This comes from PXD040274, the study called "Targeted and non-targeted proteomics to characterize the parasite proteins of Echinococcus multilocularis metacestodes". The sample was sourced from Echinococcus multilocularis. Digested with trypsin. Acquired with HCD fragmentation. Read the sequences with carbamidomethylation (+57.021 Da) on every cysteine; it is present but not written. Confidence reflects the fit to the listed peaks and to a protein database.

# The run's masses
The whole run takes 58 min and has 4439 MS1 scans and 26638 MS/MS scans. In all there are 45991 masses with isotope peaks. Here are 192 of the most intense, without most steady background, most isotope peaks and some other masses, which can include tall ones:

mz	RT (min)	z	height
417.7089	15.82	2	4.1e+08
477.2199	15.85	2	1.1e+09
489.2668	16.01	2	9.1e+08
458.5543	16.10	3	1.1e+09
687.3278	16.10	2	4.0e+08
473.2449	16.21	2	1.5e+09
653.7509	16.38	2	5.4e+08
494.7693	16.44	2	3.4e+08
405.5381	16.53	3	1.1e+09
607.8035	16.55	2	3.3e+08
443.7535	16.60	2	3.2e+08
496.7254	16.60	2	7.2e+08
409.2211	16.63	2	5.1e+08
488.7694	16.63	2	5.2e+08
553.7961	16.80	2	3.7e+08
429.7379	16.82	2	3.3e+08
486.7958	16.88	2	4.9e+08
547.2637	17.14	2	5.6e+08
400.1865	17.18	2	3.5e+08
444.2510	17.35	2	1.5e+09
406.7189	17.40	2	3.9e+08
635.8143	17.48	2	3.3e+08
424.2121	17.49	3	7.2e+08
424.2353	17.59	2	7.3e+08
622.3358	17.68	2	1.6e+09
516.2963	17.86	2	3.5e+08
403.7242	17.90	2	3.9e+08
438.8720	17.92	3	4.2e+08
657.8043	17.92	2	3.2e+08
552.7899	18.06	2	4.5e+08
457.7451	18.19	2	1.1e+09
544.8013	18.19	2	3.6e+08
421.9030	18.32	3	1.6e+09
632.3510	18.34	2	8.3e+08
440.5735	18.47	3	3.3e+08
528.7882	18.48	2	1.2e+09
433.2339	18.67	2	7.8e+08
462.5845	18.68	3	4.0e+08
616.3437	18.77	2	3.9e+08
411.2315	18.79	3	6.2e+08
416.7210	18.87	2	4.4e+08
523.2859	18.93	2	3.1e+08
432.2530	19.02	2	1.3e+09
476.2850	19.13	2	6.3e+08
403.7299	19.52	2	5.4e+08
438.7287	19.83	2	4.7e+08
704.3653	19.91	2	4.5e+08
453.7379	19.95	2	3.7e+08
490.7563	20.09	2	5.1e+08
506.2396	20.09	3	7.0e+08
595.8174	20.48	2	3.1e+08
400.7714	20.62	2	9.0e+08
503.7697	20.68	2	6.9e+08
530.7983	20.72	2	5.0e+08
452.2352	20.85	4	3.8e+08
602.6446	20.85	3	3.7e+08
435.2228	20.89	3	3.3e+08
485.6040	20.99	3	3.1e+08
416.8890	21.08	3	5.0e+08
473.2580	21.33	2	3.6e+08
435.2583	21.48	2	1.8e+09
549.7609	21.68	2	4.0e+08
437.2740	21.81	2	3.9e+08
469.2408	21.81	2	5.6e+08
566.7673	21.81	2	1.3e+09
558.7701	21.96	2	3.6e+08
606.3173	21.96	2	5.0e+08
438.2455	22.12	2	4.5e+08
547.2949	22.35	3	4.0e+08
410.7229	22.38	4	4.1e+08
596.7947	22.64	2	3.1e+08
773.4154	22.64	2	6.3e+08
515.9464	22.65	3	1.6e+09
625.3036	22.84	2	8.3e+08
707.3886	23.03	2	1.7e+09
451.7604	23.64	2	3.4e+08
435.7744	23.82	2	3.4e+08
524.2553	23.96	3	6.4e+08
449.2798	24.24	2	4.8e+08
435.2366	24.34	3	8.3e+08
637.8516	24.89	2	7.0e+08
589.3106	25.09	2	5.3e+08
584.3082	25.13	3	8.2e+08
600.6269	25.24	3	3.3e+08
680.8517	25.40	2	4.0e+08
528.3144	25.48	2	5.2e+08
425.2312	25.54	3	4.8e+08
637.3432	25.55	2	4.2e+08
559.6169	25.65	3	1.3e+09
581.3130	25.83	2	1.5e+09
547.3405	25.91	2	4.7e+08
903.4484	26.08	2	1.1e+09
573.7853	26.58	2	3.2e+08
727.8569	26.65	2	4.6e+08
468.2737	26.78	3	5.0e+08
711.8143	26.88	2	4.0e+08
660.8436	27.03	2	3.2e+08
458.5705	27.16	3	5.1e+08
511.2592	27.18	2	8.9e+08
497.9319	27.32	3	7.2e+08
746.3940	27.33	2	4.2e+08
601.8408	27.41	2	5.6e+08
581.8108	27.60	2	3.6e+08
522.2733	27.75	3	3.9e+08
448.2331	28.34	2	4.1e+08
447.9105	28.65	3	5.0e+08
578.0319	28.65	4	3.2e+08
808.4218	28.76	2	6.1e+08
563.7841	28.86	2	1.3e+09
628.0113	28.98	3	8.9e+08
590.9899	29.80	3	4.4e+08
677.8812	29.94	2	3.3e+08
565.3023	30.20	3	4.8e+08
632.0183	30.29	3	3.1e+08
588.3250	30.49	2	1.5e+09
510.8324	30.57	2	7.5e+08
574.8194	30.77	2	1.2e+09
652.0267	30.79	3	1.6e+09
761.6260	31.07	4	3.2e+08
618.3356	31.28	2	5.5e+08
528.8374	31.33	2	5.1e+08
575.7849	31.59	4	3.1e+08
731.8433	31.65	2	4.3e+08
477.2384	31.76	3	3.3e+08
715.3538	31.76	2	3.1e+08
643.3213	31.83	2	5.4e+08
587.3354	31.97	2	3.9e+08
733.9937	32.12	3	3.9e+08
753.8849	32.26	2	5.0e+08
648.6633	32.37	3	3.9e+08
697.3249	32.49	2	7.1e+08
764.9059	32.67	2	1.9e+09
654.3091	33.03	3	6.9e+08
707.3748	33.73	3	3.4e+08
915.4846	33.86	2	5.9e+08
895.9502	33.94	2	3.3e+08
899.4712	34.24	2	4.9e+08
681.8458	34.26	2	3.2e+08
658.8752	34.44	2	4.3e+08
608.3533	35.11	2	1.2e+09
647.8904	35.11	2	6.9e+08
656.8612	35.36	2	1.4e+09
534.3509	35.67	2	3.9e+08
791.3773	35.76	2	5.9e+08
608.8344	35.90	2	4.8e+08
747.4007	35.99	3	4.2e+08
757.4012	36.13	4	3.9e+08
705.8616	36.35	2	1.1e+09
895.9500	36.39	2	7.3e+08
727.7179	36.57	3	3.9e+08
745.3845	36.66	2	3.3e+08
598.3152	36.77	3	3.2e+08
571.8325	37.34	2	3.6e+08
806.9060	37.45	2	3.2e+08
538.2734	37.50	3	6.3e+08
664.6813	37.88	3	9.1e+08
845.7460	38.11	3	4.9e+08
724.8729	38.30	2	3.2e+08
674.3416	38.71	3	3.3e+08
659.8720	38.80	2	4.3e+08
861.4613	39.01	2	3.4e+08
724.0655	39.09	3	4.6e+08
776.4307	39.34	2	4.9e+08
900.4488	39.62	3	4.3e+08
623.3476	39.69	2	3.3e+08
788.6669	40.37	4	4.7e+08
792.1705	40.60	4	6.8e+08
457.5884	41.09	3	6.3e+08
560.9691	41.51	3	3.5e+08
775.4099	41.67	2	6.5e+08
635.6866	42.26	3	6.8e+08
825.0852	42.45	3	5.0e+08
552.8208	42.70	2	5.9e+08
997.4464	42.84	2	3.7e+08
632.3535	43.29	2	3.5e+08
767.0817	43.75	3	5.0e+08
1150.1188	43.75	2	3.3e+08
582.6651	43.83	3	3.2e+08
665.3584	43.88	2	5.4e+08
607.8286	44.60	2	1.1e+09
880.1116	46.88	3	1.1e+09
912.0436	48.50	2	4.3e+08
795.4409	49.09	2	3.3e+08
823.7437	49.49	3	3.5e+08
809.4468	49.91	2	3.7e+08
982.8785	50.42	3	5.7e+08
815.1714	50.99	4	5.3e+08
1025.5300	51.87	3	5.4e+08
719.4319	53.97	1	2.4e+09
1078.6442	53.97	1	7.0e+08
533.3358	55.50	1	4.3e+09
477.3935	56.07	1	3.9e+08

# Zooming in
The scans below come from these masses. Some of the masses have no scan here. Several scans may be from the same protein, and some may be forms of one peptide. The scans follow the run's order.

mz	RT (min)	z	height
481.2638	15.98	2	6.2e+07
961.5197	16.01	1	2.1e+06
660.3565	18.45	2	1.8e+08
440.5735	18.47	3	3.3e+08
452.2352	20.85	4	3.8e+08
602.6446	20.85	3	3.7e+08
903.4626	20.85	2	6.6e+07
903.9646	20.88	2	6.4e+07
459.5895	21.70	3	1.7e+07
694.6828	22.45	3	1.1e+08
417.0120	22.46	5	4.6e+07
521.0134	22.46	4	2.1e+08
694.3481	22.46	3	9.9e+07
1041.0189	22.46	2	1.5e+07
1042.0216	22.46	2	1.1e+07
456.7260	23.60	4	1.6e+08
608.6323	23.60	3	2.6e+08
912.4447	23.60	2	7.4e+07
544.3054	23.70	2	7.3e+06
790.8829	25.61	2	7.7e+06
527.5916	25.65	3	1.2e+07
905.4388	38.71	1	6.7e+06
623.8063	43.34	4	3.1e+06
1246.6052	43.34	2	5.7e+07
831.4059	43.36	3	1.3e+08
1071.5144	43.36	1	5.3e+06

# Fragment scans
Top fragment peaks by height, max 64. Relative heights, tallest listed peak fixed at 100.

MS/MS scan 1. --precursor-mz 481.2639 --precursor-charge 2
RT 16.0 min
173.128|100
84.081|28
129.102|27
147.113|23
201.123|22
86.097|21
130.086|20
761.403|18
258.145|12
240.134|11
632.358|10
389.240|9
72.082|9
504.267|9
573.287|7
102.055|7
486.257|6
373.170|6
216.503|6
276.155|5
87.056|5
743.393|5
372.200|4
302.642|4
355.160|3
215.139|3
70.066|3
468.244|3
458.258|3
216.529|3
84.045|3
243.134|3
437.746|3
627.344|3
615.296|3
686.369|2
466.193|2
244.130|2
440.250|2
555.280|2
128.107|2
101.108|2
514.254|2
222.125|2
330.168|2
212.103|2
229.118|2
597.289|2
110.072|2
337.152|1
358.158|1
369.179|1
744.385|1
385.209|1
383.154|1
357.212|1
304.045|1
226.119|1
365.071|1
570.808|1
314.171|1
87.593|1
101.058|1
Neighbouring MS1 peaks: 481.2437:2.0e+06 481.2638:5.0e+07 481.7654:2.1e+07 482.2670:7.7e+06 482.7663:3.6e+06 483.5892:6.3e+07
What it could be:
* SLEKDIEK, very high, 99%
Peak identities:
y1	147.113
y2	276.155
y3	389.240
y4	504.267
y5	632.358
y6	761.403
y7++	437.746
b2	201.123
b3	330.168
b4	458.258
b5	573.287
b6	686.369
y1-H2O	129.102
y1-NH3	130.086
y2-H2O	258.145
y4-H2O	486.257
y6-H2O	743.393
y6-H2O++	372.200
b4-H2O	440.250
b5-H2O	555.280
a2	173.128
internal LE-CO	215.139
internal DI	229.118
internal LE	243.134
internal KD	244.130
internal EKD-H2O	355.160
internal KDI	357.212
internal DIE	358.158
internal EKD	373.170
immonium E-H2O	84.045
immonium K-NH3	84.081
immonium L/I	86.097
immonium K	101.108
immonium E	102.055

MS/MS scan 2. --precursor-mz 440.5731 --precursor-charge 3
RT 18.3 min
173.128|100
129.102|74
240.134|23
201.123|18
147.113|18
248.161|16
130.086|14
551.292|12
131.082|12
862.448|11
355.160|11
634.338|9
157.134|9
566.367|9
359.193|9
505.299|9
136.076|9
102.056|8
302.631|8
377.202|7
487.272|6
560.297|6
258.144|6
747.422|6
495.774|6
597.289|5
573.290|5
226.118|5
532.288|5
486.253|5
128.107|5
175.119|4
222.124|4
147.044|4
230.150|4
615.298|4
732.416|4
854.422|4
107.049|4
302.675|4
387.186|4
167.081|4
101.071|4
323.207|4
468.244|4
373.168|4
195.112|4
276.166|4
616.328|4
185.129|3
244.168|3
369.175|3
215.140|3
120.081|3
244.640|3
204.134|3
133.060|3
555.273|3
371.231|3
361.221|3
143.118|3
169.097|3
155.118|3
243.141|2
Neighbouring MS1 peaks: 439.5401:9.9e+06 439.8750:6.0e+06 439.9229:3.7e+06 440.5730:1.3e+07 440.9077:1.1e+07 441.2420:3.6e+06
Against scan 1, the neutral mass is about 358.18 Da heavier. Shared peaks include that scan's b2, b5 and y1. Moved by the same mass: scan 1's y2 to 634.338 (y5 here), y3 to 747.422 (y6 here), y4 to 862.448 (y7 here).
What it could be:
* SLEKDIEKETK, very high, 99%
Peak identities:
y1	147.113
y2	248.161
y3	377.202
y4	505.299
y5	634.338
y6	747.422
y7	862.448
y8++	495.774
y9++	560.297
b2	201.123
b5	573.290
y1-H2O	129.102
y1-NH3	130.086
y2-H2O	230.150
y3-H2O	359.193
y4-NH3++	244.640
y5-H2O	616.328
y9-H2O++	551.292
b5-H2O	555.273
a2	173.128
internal EK-H2O	240.134
internal EK	258.144
internal EKE-H2O	369.175
internal LEK	371.231
internal EKE	387.186
internal LEKD	486.253
immonium E	102.056

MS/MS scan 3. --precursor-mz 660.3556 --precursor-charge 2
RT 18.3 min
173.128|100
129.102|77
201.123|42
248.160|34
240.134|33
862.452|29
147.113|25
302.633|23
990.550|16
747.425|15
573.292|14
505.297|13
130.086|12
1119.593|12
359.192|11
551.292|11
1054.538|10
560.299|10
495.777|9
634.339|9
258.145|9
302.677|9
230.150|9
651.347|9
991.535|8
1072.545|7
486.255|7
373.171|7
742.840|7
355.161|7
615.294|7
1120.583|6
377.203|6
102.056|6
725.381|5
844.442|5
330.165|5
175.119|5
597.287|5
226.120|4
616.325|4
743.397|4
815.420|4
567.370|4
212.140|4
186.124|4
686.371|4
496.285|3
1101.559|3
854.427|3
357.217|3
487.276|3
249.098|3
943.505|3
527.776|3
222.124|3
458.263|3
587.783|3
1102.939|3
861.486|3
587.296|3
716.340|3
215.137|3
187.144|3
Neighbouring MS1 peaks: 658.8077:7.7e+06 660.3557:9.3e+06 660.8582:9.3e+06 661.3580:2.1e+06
Same neutral mass as scan 2, at another charge and at about the same time. Recurring here: scan 2's y2, y3, y4, y5, y6, y7, y8++ and y9++.
What it could be:
* SLEKDIEKETK, very high, 99%
Peak identities:
y1	147.113
y2	248.160
y3	377.203
y4	505.297
y5	634.339
y6	747.425
y7	862.452
y8	990.550
y8++	495.777
y9	1119.593
y9++	560.299
b2	201.123
b3	330.165
b4	458.263
b5	573.292
b6	686.371
b7	815.420
b8	943.505
b9	1072.545
b10++	587.296
y1-H2O	129.102
y1-NH3	130.086
y2-H2O	230.150
y3-H2O	359.192
y5-H2O	616.325
y7-H2O	844.442
y9-H2O++	551.292
b9-H2O	1054.538
b9-H2O++	527.776
a2	173.128
p-H2O++	651.347
internal EK-H2O	240.134
internal EK	258.145
internal EKD-H2O	355.161
internal EKD	373.171
internal LEKD	486.255
immonium E	102.056

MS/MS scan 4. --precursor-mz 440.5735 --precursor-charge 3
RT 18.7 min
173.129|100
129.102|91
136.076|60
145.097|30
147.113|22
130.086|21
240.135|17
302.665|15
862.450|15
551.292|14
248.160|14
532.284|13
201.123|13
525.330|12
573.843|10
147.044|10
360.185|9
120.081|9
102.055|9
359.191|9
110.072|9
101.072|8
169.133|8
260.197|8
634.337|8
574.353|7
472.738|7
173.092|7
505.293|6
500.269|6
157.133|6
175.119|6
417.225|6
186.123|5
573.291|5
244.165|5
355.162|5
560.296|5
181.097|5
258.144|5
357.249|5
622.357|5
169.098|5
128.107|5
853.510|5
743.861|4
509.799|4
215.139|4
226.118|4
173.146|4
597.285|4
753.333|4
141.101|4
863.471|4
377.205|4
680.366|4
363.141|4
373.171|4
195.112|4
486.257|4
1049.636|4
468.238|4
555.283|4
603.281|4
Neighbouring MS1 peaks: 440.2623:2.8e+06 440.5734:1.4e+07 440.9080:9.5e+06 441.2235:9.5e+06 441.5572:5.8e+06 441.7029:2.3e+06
Same precursor as scan 2 and at about the same time. Recurring here: scan 2's b5, y1, y2, y3, y4, y5, y7 and y9++.
What it could be:
* SLEKDIEKETK, very high, 99%
Peak identities:
y1	147.113
y2	248.160
y3	377.205
y4	505.293
y5	634.337
y7	862.450
y9++	560.296
b2	201.123
b5	573.291
y1-H2O	129.102
y1-NH3	130.086
y3-H2O	359.191
y9-H2O++	551.292
b5-H2O	555.283
a2	173.129
internal EKD-H2O	355.162
internal EKD	373.171
internal LEKD	486.257
internal IEKE	500.269
immonium E	102.055

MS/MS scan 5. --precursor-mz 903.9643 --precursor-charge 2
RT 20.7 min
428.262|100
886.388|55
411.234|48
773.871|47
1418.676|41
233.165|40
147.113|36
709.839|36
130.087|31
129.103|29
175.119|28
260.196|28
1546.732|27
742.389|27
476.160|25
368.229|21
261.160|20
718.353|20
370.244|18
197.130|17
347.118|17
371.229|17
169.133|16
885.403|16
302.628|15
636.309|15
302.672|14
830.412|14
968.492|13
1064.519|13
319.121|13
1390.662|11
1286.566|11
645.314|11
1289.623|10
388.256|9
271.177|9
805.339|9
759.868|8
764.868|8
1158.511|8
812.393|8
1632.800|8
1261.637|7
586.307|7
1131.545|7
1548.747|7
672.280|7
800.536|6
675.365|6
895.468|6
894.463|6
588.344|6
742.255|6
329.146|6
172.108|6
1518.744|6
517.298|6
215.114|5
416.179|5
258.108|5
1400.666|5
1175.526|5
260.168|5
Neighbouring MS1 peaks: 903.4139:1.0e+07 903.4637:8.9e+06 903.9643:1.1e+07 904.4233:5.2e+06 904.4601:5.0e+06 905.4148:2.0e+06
What it could be:
* FISTHRPEYSAEQIK as its M+1 isotope, very high, 99%
Peak identities:
y1	147.113
y2	260.196
y3	388.256
y4	517.298
y5	588.344
y6	675.365
y9	1064.519
b2	261.160
b5	586.307
b6	742.389
b8	968.492
b9	1131.545
b11	1289.623
b11++	645.314
b12	1418.676
b12++	709.839
b13	1546.732
b13++	773.871
b14++	830.412
y1-H2O	129.103
y1-NH3	130.087
y3-H2O	370.244
y3-NH3	371.229
b11-H2O++	636.309
b12-H2O	1400.666
b13-H2O++	764.868
a2	233.165
a11	1261.637
a13	1518.744
p-H2O++	894.463
internal EQ	258.108
internal AEQ	329.146
internal SAEQ	416.179

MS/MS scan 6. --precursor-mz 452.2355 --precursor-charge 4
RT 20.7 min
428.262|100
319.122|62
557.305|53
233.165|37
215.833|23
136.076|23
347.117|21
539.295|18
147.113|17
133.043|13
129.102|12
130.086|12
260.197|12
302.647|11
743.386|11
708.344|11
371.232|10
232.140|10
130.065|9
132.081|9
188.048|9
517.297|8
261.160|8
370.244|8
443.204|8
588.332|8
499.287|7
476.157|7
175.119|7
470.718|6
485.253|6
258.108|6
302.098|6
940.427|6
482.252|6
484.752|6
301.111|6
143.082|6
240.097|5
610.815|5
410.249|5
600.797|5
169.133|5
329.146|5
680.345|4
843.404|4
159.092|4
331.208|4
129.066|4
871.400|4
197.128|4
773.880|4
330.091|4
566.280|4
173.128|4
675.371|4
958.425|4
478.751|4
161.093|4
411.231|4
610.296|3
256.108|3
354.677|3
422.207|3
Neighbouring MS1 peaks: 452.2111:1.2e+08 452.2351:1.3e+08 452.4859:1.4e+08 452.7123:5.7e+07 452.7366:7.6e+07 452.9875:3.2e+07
What it could be:
* FISTHRPEYSAEQIK, very high, 99%
Peak identities:
y1	147.113
y2	260.197
y4	517.297
y5	588.332
y6	675.371
y10++	610.815
b2	261.160
b8++	484.752
b9++	566.280
b13++	773.880
y1-H2O	129.102
y1-NH3	130.086
y3-H2O	370.244
y3-NH3	371.232
y4-H2O	499.287
b7-H2O++	411.231
b10-H2O++	600.797
a2	233.165
internal AEQ	329.146
immonium Y	136.076
b8++ M+1	485.253
Further peaks fit a co-eluting peptide: CWEPVGR (2+, m/z 452.21): y1 175.119, y2 232.140, y3 331.208, b2 347.117, y4 428.262, b3 476.157, y5 557.305, y6 743.386

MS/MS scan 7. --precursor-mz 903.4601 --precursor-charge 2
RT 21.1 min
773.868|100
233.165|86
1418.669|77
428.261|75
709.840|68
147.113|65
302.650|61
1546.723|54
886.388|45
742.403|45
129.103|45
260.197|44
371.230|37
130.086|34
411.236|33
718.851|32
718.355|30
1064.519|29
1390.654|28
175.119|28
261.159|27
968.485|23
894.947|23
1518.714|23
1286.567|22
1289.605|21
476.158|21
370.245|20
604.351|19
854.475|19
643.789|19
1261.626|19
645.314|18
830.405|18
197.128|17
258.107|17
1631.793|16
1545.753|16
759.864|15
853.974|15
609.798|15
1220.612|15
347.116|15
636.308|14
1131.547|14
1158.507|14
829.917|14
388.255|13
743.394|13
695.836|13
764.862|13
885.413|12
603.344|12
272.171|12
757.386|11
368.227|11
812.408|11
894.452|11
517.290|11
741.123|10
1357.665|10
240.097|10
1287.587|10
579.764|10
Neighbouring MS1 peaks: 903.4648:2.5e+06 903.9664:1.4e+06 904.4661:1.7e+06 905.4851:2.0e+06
The same neutral mass as scan 6, in a different charge state and at about the same time. Recurring here: that scan's b2, b13++, y1, y2 and y4.
What it could be:
* FISTHRPEYSAEQIK, very high, 99%
Peak identities:
y1	147.113
y2	260.197
y3	388.255
y4	517.290
y9	1064.519
y10	1220.612
y11	1357.665
y13	1545.753
y14++	829.917
b2	261.159
b6	742.403
b8	968.485
b9	1131.547
b10++	609.798
b11	1289.605
b11++	645.314
b12	1418.669
b12++	709.840
b13	1546.723
b13++	773.868
b14++	830.405
y1-H2O	129.103
y1-NH3	130.086
y3-H2O	370.245
y3-NH3	371.230
b11-H2O++	636.308
b13-H2O++	764.862
a2	233.165
a11	1261.626
p-H2O++	894.452
p-NH3++	894.947
internal EQ-H2O	240.097
internal EQ	258.107

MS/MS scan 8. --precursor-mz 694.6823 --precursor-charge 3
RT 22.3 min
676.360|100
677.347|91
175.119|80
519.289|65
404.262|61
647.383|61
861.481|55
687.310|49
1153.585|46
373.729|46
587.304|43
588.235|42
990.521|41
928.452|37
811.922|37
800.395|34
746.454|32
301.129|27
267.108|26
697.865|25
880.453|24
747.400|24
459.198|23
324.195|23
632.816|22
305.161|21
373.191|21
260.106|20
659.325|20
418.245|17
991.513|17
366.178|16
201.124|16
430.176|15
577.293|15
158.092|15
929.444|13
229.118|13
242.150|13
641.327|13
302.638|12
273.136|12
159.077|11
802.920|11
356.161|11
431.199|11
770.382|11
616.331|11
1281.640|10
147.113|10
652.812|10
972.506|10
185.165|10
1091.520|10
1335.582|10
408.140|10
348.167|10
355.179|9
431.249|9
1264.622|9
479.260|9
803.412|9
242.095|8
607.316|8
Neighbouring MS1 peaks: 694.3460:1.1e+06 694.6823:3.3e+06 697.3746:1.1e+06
What it could be:
* SAYHEVLQYEDVKDKTR as its M+1 isotope, very high, 99%
Peak identities:
y1	175.119
y3	404.262
y4	519.289
y5	647.383
y5++	324.195
y6	746.454
y6++	373.729
y7	861.481
y7++	431.249
y8	990.521
y9	1153.585
y9++	577.293
y10	1281.640
y10++	641.327
y11++	697.865
y12++	747.400
y13++	811.922
y14++	880.453
y14+++	587.304
b2	159.077
b4	459.198
b5	588.235
b6	687.310
b7	800.395
b8	928.452
b9	1091.520
b11	1335.582
y1-NH3	158.092
y8-H2O	972.506
y10-NH3	1264.622
y10-NH3++	632.816
y13-H2O++	802.920
y13-NH3++	803.412
internal EV-CO	201.124
internal EV	229.118
internal LQ	242.150
internal HE	267.108
internal YH-CO	273.136
internal YH	301.129
internal HEV-H2O	348.167
internal HEV	366.178
internal YED	408.140
internal HEVL	479.260

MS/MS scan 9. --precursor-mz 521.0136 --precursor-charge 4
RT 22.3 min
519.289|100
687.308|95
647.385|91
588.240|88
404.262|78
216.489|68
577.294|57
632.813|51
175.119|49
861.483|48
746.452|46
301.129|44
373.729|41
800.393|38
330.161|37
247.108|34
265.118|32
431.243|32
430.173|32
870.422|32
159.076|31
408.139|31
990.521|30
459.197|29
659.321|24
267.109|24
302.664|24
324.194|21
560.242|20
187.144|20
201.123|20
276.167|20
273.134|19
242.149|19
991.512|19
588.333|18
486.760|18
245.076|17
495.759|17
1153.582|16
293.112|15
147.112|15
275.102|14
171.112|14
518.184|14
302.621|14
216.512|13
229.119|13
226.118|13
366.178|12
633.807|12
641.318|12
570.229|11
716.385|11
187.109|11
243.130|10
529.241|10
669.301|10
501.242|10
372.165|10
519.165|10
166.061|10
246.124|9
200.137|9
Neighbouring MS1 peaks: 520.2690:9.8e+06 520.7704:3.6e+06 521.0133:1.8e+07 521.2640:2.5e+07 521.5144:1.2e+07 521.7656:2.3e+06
What it could be:
* SAYHEVLQYEDVKDKTR, very high, 99%
Peak identities:
y1	175.119
y2	276.167
y3	404.262
y4	519.289
y5	647.385
y5++	324.194
y6	746.452
y6++	373.729
y7	861.483
y7++	431.243
y8	990.521
y8++	495.759
y9	1153.582
y9++	577.294
y10++	641.318
b2	159.076
b4	459.197
b5	588.240
b6	687.308
b7	800.393
y8-H2O++	486.760
y10-NH3++	632.813
b5-H2O	570.229
b6-H2O	669.301
a5	560.242
internal EV-CO	201.123
internal EV	229.119
internal LQ	242.149
internal ED	245.076
internal YE-CO	265.118
internal HE	267.109
internal YH-CO	273.134
internal YE-H2O	275.102
internal YE	293.112
internal YH	301.129
internal HEV	366.178
internal AYH	372.165
internal YED	408.139
internal YHE	430.173
internal YHEV	529.241

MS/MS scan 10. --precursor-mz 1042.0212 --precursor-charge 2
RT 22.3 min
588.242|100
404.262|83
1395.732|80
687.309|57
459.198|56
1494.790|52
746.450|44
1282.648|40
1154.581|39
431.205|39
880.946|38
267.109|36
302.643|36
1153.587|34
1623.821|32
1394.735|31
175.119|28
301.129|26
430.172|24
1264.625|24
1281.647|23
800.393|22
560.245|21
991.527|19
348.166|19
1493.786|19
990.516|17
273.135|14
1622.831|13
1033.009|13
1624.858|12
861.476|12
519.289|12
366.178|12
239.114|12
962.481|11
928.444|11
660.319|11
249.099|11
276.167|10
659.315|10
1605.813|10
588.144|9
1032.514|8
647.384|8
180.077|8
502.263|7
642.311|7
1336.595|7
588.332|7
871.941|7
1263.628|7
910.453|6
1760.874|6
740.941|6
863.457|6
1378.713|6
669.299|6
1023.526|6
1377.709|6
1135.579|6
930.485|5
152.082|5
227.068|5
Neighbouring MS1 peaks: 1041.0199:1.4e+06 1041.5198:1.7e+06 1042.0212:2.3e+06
What it could be:
* SAYHEVLQYEDVKDKTR as its M+2 isotope, very high, 99%
Peak identities:
y1	175.119
y2	276.167
y3	404.262
y4	519.289
y5	647.384
y6	746.450
y7	861.476
y8	990.516
y9	1153.587
y10	1281.647
y11	1394.735
y12	1493.786
y13	1622.831
b4	459.198
b5	588.242
b6	687.309
b7	800.393
b8	928.444
y4-NH3	502.263
y9-H2O	1135.579
y10-H2O	1263.628
y10-NH3	1264.625
y11-NH3	1377.709
y13-NH3	1605.813
y14-NH3++	871.941
b6-H2O	669.299
b8-H2O	910.453
a4	431.205
a5	560.245
a6	659.315
p-NH3++	1032.514
internal HE-CO	239.114
internal HE-H2O	249.099
internal HE	267.109
internal YH-CO	273.135
internal YH	301.129
internal HEV-H2O	348.166
internal HEV	366.178
internal YHE	430.172
a6 M+1	660.319
y8 M+1	991.527
p-NH3++ M+1	1033.009
y9 M+1	1154.581
y10 M+1	1282.648
y11-NH3 M+1	1378.713
y11 M+1	1395.732
y12 M+1	1494.790
y13 M+1	1623.821

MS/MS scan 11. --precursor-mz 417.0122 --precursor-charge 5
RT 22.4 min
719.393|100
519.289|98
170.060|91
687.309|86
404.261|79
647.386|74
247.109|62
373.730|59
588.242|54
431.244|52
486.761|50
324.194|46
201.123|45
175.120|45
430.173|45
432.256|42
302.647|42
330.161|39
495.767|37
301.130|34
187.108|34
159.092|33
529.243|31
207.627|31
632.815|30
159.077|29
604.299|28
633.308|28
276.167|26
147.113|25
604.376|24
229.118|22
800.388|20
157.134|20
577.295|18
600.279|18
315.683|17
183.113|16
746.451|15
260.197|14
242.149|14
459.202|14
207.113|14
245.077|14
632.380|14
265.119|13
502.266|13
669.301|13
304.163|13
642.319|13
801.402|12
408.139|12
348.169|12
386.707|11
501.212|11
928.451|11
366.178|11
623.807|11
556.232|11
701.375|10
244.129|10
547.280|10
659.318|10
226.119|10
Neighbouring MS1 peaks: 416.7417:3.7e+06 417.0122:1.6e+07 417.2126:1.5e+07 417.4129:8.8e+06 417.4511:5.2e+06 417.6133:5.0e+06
The same neutral mass as scan 9, in a different charge state and at about the same time. Shared peaks include that scan's y4, y5, y5++, y6, y6++, y7++, y8++ and y9++.
What it could be:
* SAYHEVLQYEDVKDKTR, very high, 99%
Peak identities:
y1	175.120
y2	276.167
y3	404.261
y4	519.289
y5	647.386
y5++	324.194
y6	746.451
y6++	373.730
y7++	431.244
y8++	495.767
y9++	577.295
b2	159.077
b4	459.202
b5	588.242
b6	687.309
b7	800.388
b8	928.451
y4-NH3	502.266
y5-NH3++	315.683
y8-H2O++	486.761
y10-NH3++	632.815
b6-H2O	669.301
a6	659.318
internal EV-CO	201.123
internal EV	229.118
internal LQ	242.149
internal KD	244.129
internal ED	245.077
internal YH	301.130
internal HEV-H2O	348.169
internal HEV	366.178
internal YED	408.139
internal YHE	430.173
internal AYHE	501.212
internal YHEV	529.243

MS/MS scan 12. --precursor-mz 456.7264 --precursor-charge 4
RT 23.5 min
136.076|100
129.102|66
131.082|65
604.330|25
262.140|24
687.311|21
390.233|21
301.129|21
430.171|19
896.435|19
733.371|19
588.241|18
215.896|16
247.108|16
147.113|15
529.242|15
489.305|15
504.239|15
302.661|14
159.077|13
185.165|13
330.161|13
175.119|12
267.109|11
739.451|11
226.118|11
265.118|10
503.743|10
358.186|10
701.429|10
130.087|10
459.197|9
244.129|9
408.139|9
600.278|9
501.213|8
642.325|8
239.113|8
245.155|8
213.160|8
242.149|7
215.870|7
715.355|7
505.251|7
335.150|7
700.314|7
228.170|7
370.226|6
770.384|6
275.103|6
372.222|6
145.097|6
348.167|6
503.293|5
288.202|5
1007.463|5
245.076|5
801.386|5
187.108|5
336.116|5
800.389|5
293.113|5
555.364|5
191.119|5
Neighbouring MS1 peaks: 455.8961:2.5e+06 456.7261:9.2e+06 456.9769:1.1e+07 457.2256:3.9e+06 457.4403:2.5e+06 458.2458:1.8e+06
Relative to scan 11, the neutral mass is about 257.15 Da lighter. Shared peaks include scan 11's b2, b4, b5, b6 and b7. Moved by the same mass, divided by the ion's charge: scan 11's y3 to 147.113 (y1 here), y4 to 262.140 (y2 here), y5 to 390.233 (y3 here), y6 to 489.305 (y4 here), y6++ to 245.155 (y4++ here).
What it could be:
* SAYHEVLQYEDVKDK, very high, 99%
Peak identities:
y1	147.113
y2	262.140
y3	390.233
y4	489.305
y4++	245.155
y5	604.330
y6	733.371
y7	896.435
b2	159.077
b4	459.197
b5	588.241
b6	687.311
b7	800.389
y1-H2O	129.102
y1-NH3	130.087
y2-H2O	244.129
y3-H2O	372.222
y3-NH3++	187.108
y6-H2O	715.355
y6-H2O++	358.186
y8-NH3	1007.463
y8-H2O++	503.743
y8-NH3++	504.239
b6-H2O++	335.150
a2	131.082
internal VL-CO	185.165
internal VL	213.160
internal VK	228.170
internal HE-CO	239.113
internal LQ	242.149
internal ED	245.076
internal YE-CO	265.118
internal HE	267.109
internal YE-H2O	275.103
internal YE	293.113
internal YH	301.129
internal YED	408.139
internal YHE	430.171
internal AYHE	501.213
internal YHEV	529.242
immonium Y	136.076

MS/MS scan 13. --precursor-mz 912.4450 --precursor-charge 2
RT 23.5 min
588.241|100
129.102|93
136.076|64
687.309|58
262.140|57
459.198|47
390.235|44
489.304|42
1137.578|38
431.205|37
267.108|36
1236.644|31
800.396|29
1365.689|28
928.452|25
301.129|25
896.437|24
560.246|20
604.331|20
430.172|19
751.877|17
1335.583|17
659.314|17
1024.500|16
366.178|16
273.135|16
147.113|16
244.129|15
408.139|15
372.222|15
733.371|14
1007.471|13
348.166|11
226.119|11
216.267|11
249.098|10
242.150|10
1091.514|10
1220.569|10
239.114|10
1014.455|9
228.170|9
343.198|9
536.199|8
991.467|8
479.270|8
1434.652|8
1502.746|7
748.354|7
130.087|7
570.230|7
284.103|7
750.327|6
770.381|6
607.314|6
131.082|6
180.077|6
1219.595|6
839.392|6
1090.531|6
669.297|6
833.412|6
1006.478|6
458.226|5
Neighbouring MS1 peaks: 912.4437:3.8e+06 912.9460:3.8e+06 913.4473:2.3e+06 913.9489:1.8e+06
The same neutral mass as scan 12, at another charge and at about the same time. Shared peaks include scan 12's b7, y1, y2, y3, y4, y5, y6 and y7.
What it could be:
* SAYHEVLQYEDVKDK, very high, 99%
Peak identities:
y1	147.113
y2	262.140
y3	390.235
y4	489.304
y5	604.331
y6	733.371
y7	896.437
y8	1024.500
y9	1137.578
y10	1236.644
y11	1365.689
y12	1502.746
y12++	751.877
y13++	833.412
b4	459.198
b5	588.241
b6	687.309
b7	800.396
b8	928.452
b9	1091.514
b11	1335.583
b12	1434.652
b14++	839.392
y1-H2O	129.102
y1-NH3	130.087
y2-H2O	244.129
y3-H2O	372.222
y8-H2O	1006.478
y8-NH3	1007.471
b5-H2O	570.230
b6-H2O	669.297
a2	131.082
a4	431.205
a5	560.246
a6	659.314
internal VK	228.170
internal HE-CO	239.114
internal LQ	242.150
internal HE-H2O	249.098
internal HE	267.108
internal YH-CO	273.135
internal YH	301.129
internal DVK	343.198
internal HEV-H2O	348.166
internal HEV	366.178
internal YED	408.139
internal YHE	430.172
internal DVKD	458.226
internal QYED	536.199
immonium Y	136.076

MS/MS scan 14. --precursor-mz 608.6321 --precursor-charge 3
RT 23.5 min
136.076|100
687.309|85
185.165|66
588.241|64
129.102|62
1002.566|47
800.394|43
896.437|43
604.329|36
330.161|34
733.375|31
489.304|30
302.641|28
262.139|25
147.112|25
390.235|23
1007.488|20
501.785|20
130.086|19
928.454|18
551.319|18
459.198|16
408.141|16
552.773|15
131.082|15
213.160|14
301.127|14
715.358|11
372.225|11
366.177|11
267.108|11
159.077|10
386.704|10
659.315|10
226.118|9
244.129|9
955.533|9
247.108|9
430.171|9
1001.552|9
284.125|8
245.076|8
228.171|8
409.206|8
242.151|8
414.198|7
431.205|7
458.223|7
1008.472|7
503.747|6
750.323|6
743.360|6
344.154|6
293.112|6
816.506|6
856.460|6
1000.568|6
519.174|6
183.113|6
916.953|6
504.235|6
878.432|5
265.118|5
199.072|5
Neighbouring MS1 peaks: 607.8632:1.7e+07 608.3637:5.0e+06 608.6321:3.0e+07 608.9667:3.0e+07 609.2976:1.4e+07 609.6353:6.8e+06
Same neutral mass as scan 13, in a different charge state and at about the same time. Recurring here: that scan's b8, y1, y2, y3, y4, y5, y6 and y7.
What it could be:
* SAYHEVLQYEDVKDK, very high, 99%
Peak identities:
y1	147.112
y2	262.139
y3	390.235
y4	489.304
y5	604.329
y6	733.375
y7	896.437
b2	159.077
b4	459.198
b5	588.241
b6	687.309
b6++	344.154
b7	800.394
b8	928.454
y1-H2O	129.102
y1-NH3	130.086
y2-H2O	244.129
y3-H2O	372.225
y6-H2O	715.358
y7-H2O	878.432
y8-H2O++	503.747
y8-NH3++	504.235
y12-NH3++	743.360
a2	131.082
a4	431.205
a6	659.315
internal VL-CO	185.165
internal VL	213.160
internal VK	228.171
internal LQ	242.151
internal ED	245.076
internal YE-CO	265.118
internal HE	267.108
internal YE	293.112
internal YH	301.127
internal HEV	366.177
internal YED	408.141
internal YHE	430.171
internal DVKD	458.223
immonium Y	136.076

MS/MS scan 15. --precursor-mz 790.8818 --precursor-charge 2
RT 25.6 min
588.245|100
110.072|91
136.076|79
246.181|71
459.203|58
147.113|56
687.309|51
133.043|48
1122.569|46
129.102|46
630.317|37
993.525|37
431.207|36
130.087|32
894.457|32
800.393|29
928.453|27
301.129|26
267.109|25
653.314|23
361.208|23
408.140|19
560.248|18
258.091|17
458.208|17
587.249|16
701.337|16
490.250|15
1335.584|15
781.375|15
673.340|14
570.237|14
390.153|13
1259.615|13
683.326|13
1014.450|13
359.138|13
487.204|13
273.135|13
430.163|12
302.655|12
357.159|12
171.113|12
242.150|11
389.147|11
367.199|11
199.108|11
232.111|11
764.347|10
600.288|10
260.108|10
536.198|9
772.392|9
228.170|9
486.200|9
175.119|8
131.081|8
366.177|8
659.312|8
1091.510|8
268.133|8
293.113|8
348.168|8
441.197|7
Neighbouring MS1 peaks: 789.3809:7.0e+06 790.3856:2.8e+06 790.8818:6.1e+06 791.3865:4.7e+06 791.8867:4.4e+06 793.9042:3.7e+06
Relative to scan 14, the neutral mass is about 243.13 Da lighter. The peaks in common include that scan's b4, b5, b6, b7, b8 and y1. Moved by the same mass: scan 14's y4 to 246.181 (y2 here), y5 to 361.208 (y3 here), y6 to 490.250 (y4 here), y7 to 653.314 (y5 here).
What it could be:
* SAYHEVLQYEDVK, very high, 99%
Peak identities:
y1	147.113
y2	246.181
y3	361.208
y4	490.250
y5	653.314
y6	781.375
y7	894.457
y8	993.525
y9	1122.569
y10++	630.317
b4	459.203
b5	588.245
b6	687.309
b7	800.393
b8	928.453
b9	1091.510
b11	1335.584
y1-H2O	129.102
y1-NH3	130.087
y2-H2O	228.170
y6-NH3	764.347
b5-H2O	570.237
a2	131.081
a4	431.207
a5	560.248
a6	659.312
internal LQ	242.150
internal HE	267.109
internal YH-CO	273.135
internal YE	293.113
internal YH	301.129
internal HEV-H2O	348.168
internal HEV	366.177
internal YED	408.140
internal QYED	536.198
immonium H	110.072
immonium Y	136.076

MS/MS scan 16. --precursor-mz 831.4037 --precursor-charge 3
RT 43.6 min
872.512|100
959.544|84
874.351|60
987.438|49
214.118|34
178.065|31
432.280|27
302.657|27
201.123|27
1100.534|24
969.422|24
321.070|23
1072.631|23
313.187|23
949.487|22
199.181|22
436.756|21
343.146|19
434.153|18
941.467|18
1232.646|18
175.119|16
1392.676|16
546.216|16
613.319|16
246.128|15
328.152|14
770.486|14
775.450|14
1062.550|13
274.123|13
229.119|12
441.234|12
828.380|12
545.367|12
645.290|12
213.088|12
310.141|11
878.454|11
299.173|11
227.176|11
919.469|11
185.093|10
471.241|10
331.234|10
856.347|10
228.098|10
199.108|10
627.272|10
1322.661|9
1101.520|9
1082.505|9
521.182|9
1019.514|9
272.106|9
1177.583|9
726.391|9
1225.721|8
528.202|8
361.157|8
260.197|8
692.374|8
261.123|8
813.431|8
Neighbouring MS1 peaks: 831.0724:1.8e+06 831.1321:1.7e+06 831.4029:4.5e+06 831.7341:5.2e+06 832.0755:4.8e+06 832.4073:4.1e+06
What it could be:
* TGSAGGDVNDIICCLSPTEITALK, very high, 99%
Peak identities:
y2	260.197
y3	331.234
y4	432.280
y5	545.367
y7	775.450
y8	872.512
y8++	436.756
y9	959.544
y10	1072.631
y11	1232.646
y12	1392.676
b7	546.216
b8	645.290
b10	874.351
b11	987.438
b12	1100.534
b3-H2O	228.098
b7-H2O	528.202
b8-H2O	627.272
b10-H2O	856.347
b11-H2O	969.422
b12-H2O	1082.505
internal SP	185.093
internal PT	199.108
internal II-CO	199.181
internal LS	201.123
internal VN	214.118
internal II	227.176
internal DI	229.119
internal IC-CO	246.128
internal IC	274.123
internal PTE-H2O	310.141
internal CC	321.070
internal PTE	328.152
internal CLS-H2O	343.146
internal CLS	361.157
internal ICC	434.153
internal PTEI	441.234
internal CCLS	521.182
internal PTEITA	613.319

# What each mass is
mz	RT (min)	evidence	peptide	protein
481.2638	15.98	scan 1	SLEKDIEK	Annexin (A0A087VX61)
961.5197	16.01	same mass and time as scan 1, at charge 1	SLEKDIEK	Annexin (A0A087VX61)
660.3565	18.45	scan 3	SLEKDIEKETK	Annexin (A0A087VX61)
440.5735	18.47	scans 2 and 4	SLEKDIEKETK	Annexin (A0A087VX61)
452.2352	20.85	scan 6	FISTHRPEYSAEQIK	Annexin (A0A087VX61)
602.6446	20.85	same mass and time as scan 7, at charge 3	FISTHRPEYSAEQIK	Annexin (A0A087VX61)
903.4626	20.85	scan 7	FISTHRPEYSAEQIK	Annexin (A0A087VX61)
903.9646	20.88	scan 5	FISTHRPEYSAEQIK as its M+1 isotope	Annexin (A0A087VX61)
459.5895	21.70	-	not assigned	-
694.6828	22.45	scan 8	SAYHEVLQYEDVKDKTR as its M+1 isotope	Annexin (A0A087VX61)
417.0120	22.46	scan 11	SAYHEVLQYEDVKDKTR	Annexin (A0A087VX61)
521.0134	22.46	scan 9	SAYHEVLQYEDVKDKTR	Annexin (A0A087VX61)
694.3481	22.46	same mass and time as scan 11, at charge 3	SAYHEVLQYEDVKDKTR	Annexin (A0A087VX61)
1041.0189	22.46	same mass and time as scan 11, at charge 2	SAYHEVLQYEDVKDKTR	Annexin (A0A087VX61)
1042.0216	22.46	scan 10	SAYHEVLQYEDVKDKTR as its M+2 isotope	Annexin (A0A087VX61)
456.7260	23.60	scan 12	SAYHEVLQYEDVKDK	Annexin (A0A087VX61)
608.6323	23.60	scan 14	SAYHEVLQYEDVKDK	Annexin (A0A087VX61)
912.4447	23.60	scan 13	SAYHEVLQYEDVKDK	Annexin (A0A087VX61)
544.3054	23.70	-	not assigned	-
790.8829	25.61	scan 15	SAYHEVLQYEDVK	Annexin (A0A087VX61)
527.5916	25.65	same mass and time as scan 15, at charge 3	SAYHEVLQYEDVK	Annexin (A0A087VX61)
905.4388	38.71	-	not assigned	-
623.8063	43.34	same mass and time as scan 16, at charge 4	TGSAGGDVNDIICCLSPTEITALK	Annexin (A0A087VX61)
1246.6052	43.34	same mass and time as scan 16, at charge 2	TGSAGGDVNDIICCLSPTEITALK	Annexin (A0A087VX61)
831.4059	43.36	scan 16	TGSAGGDVNDIICCLSPTEITALK	Annexin (A0A087VX61)
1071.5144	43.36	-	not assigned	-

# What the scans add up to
- Scans 1, 2, 3, 4, 5, 6, 7, 8, 9, 10, 11, 12, 13, 14, 15 and 16: 7 peptides of Annexin (EmuJ_000041300, A0A087VX61). These scans cover residues 91-142 and 152-166 of its 331 residues.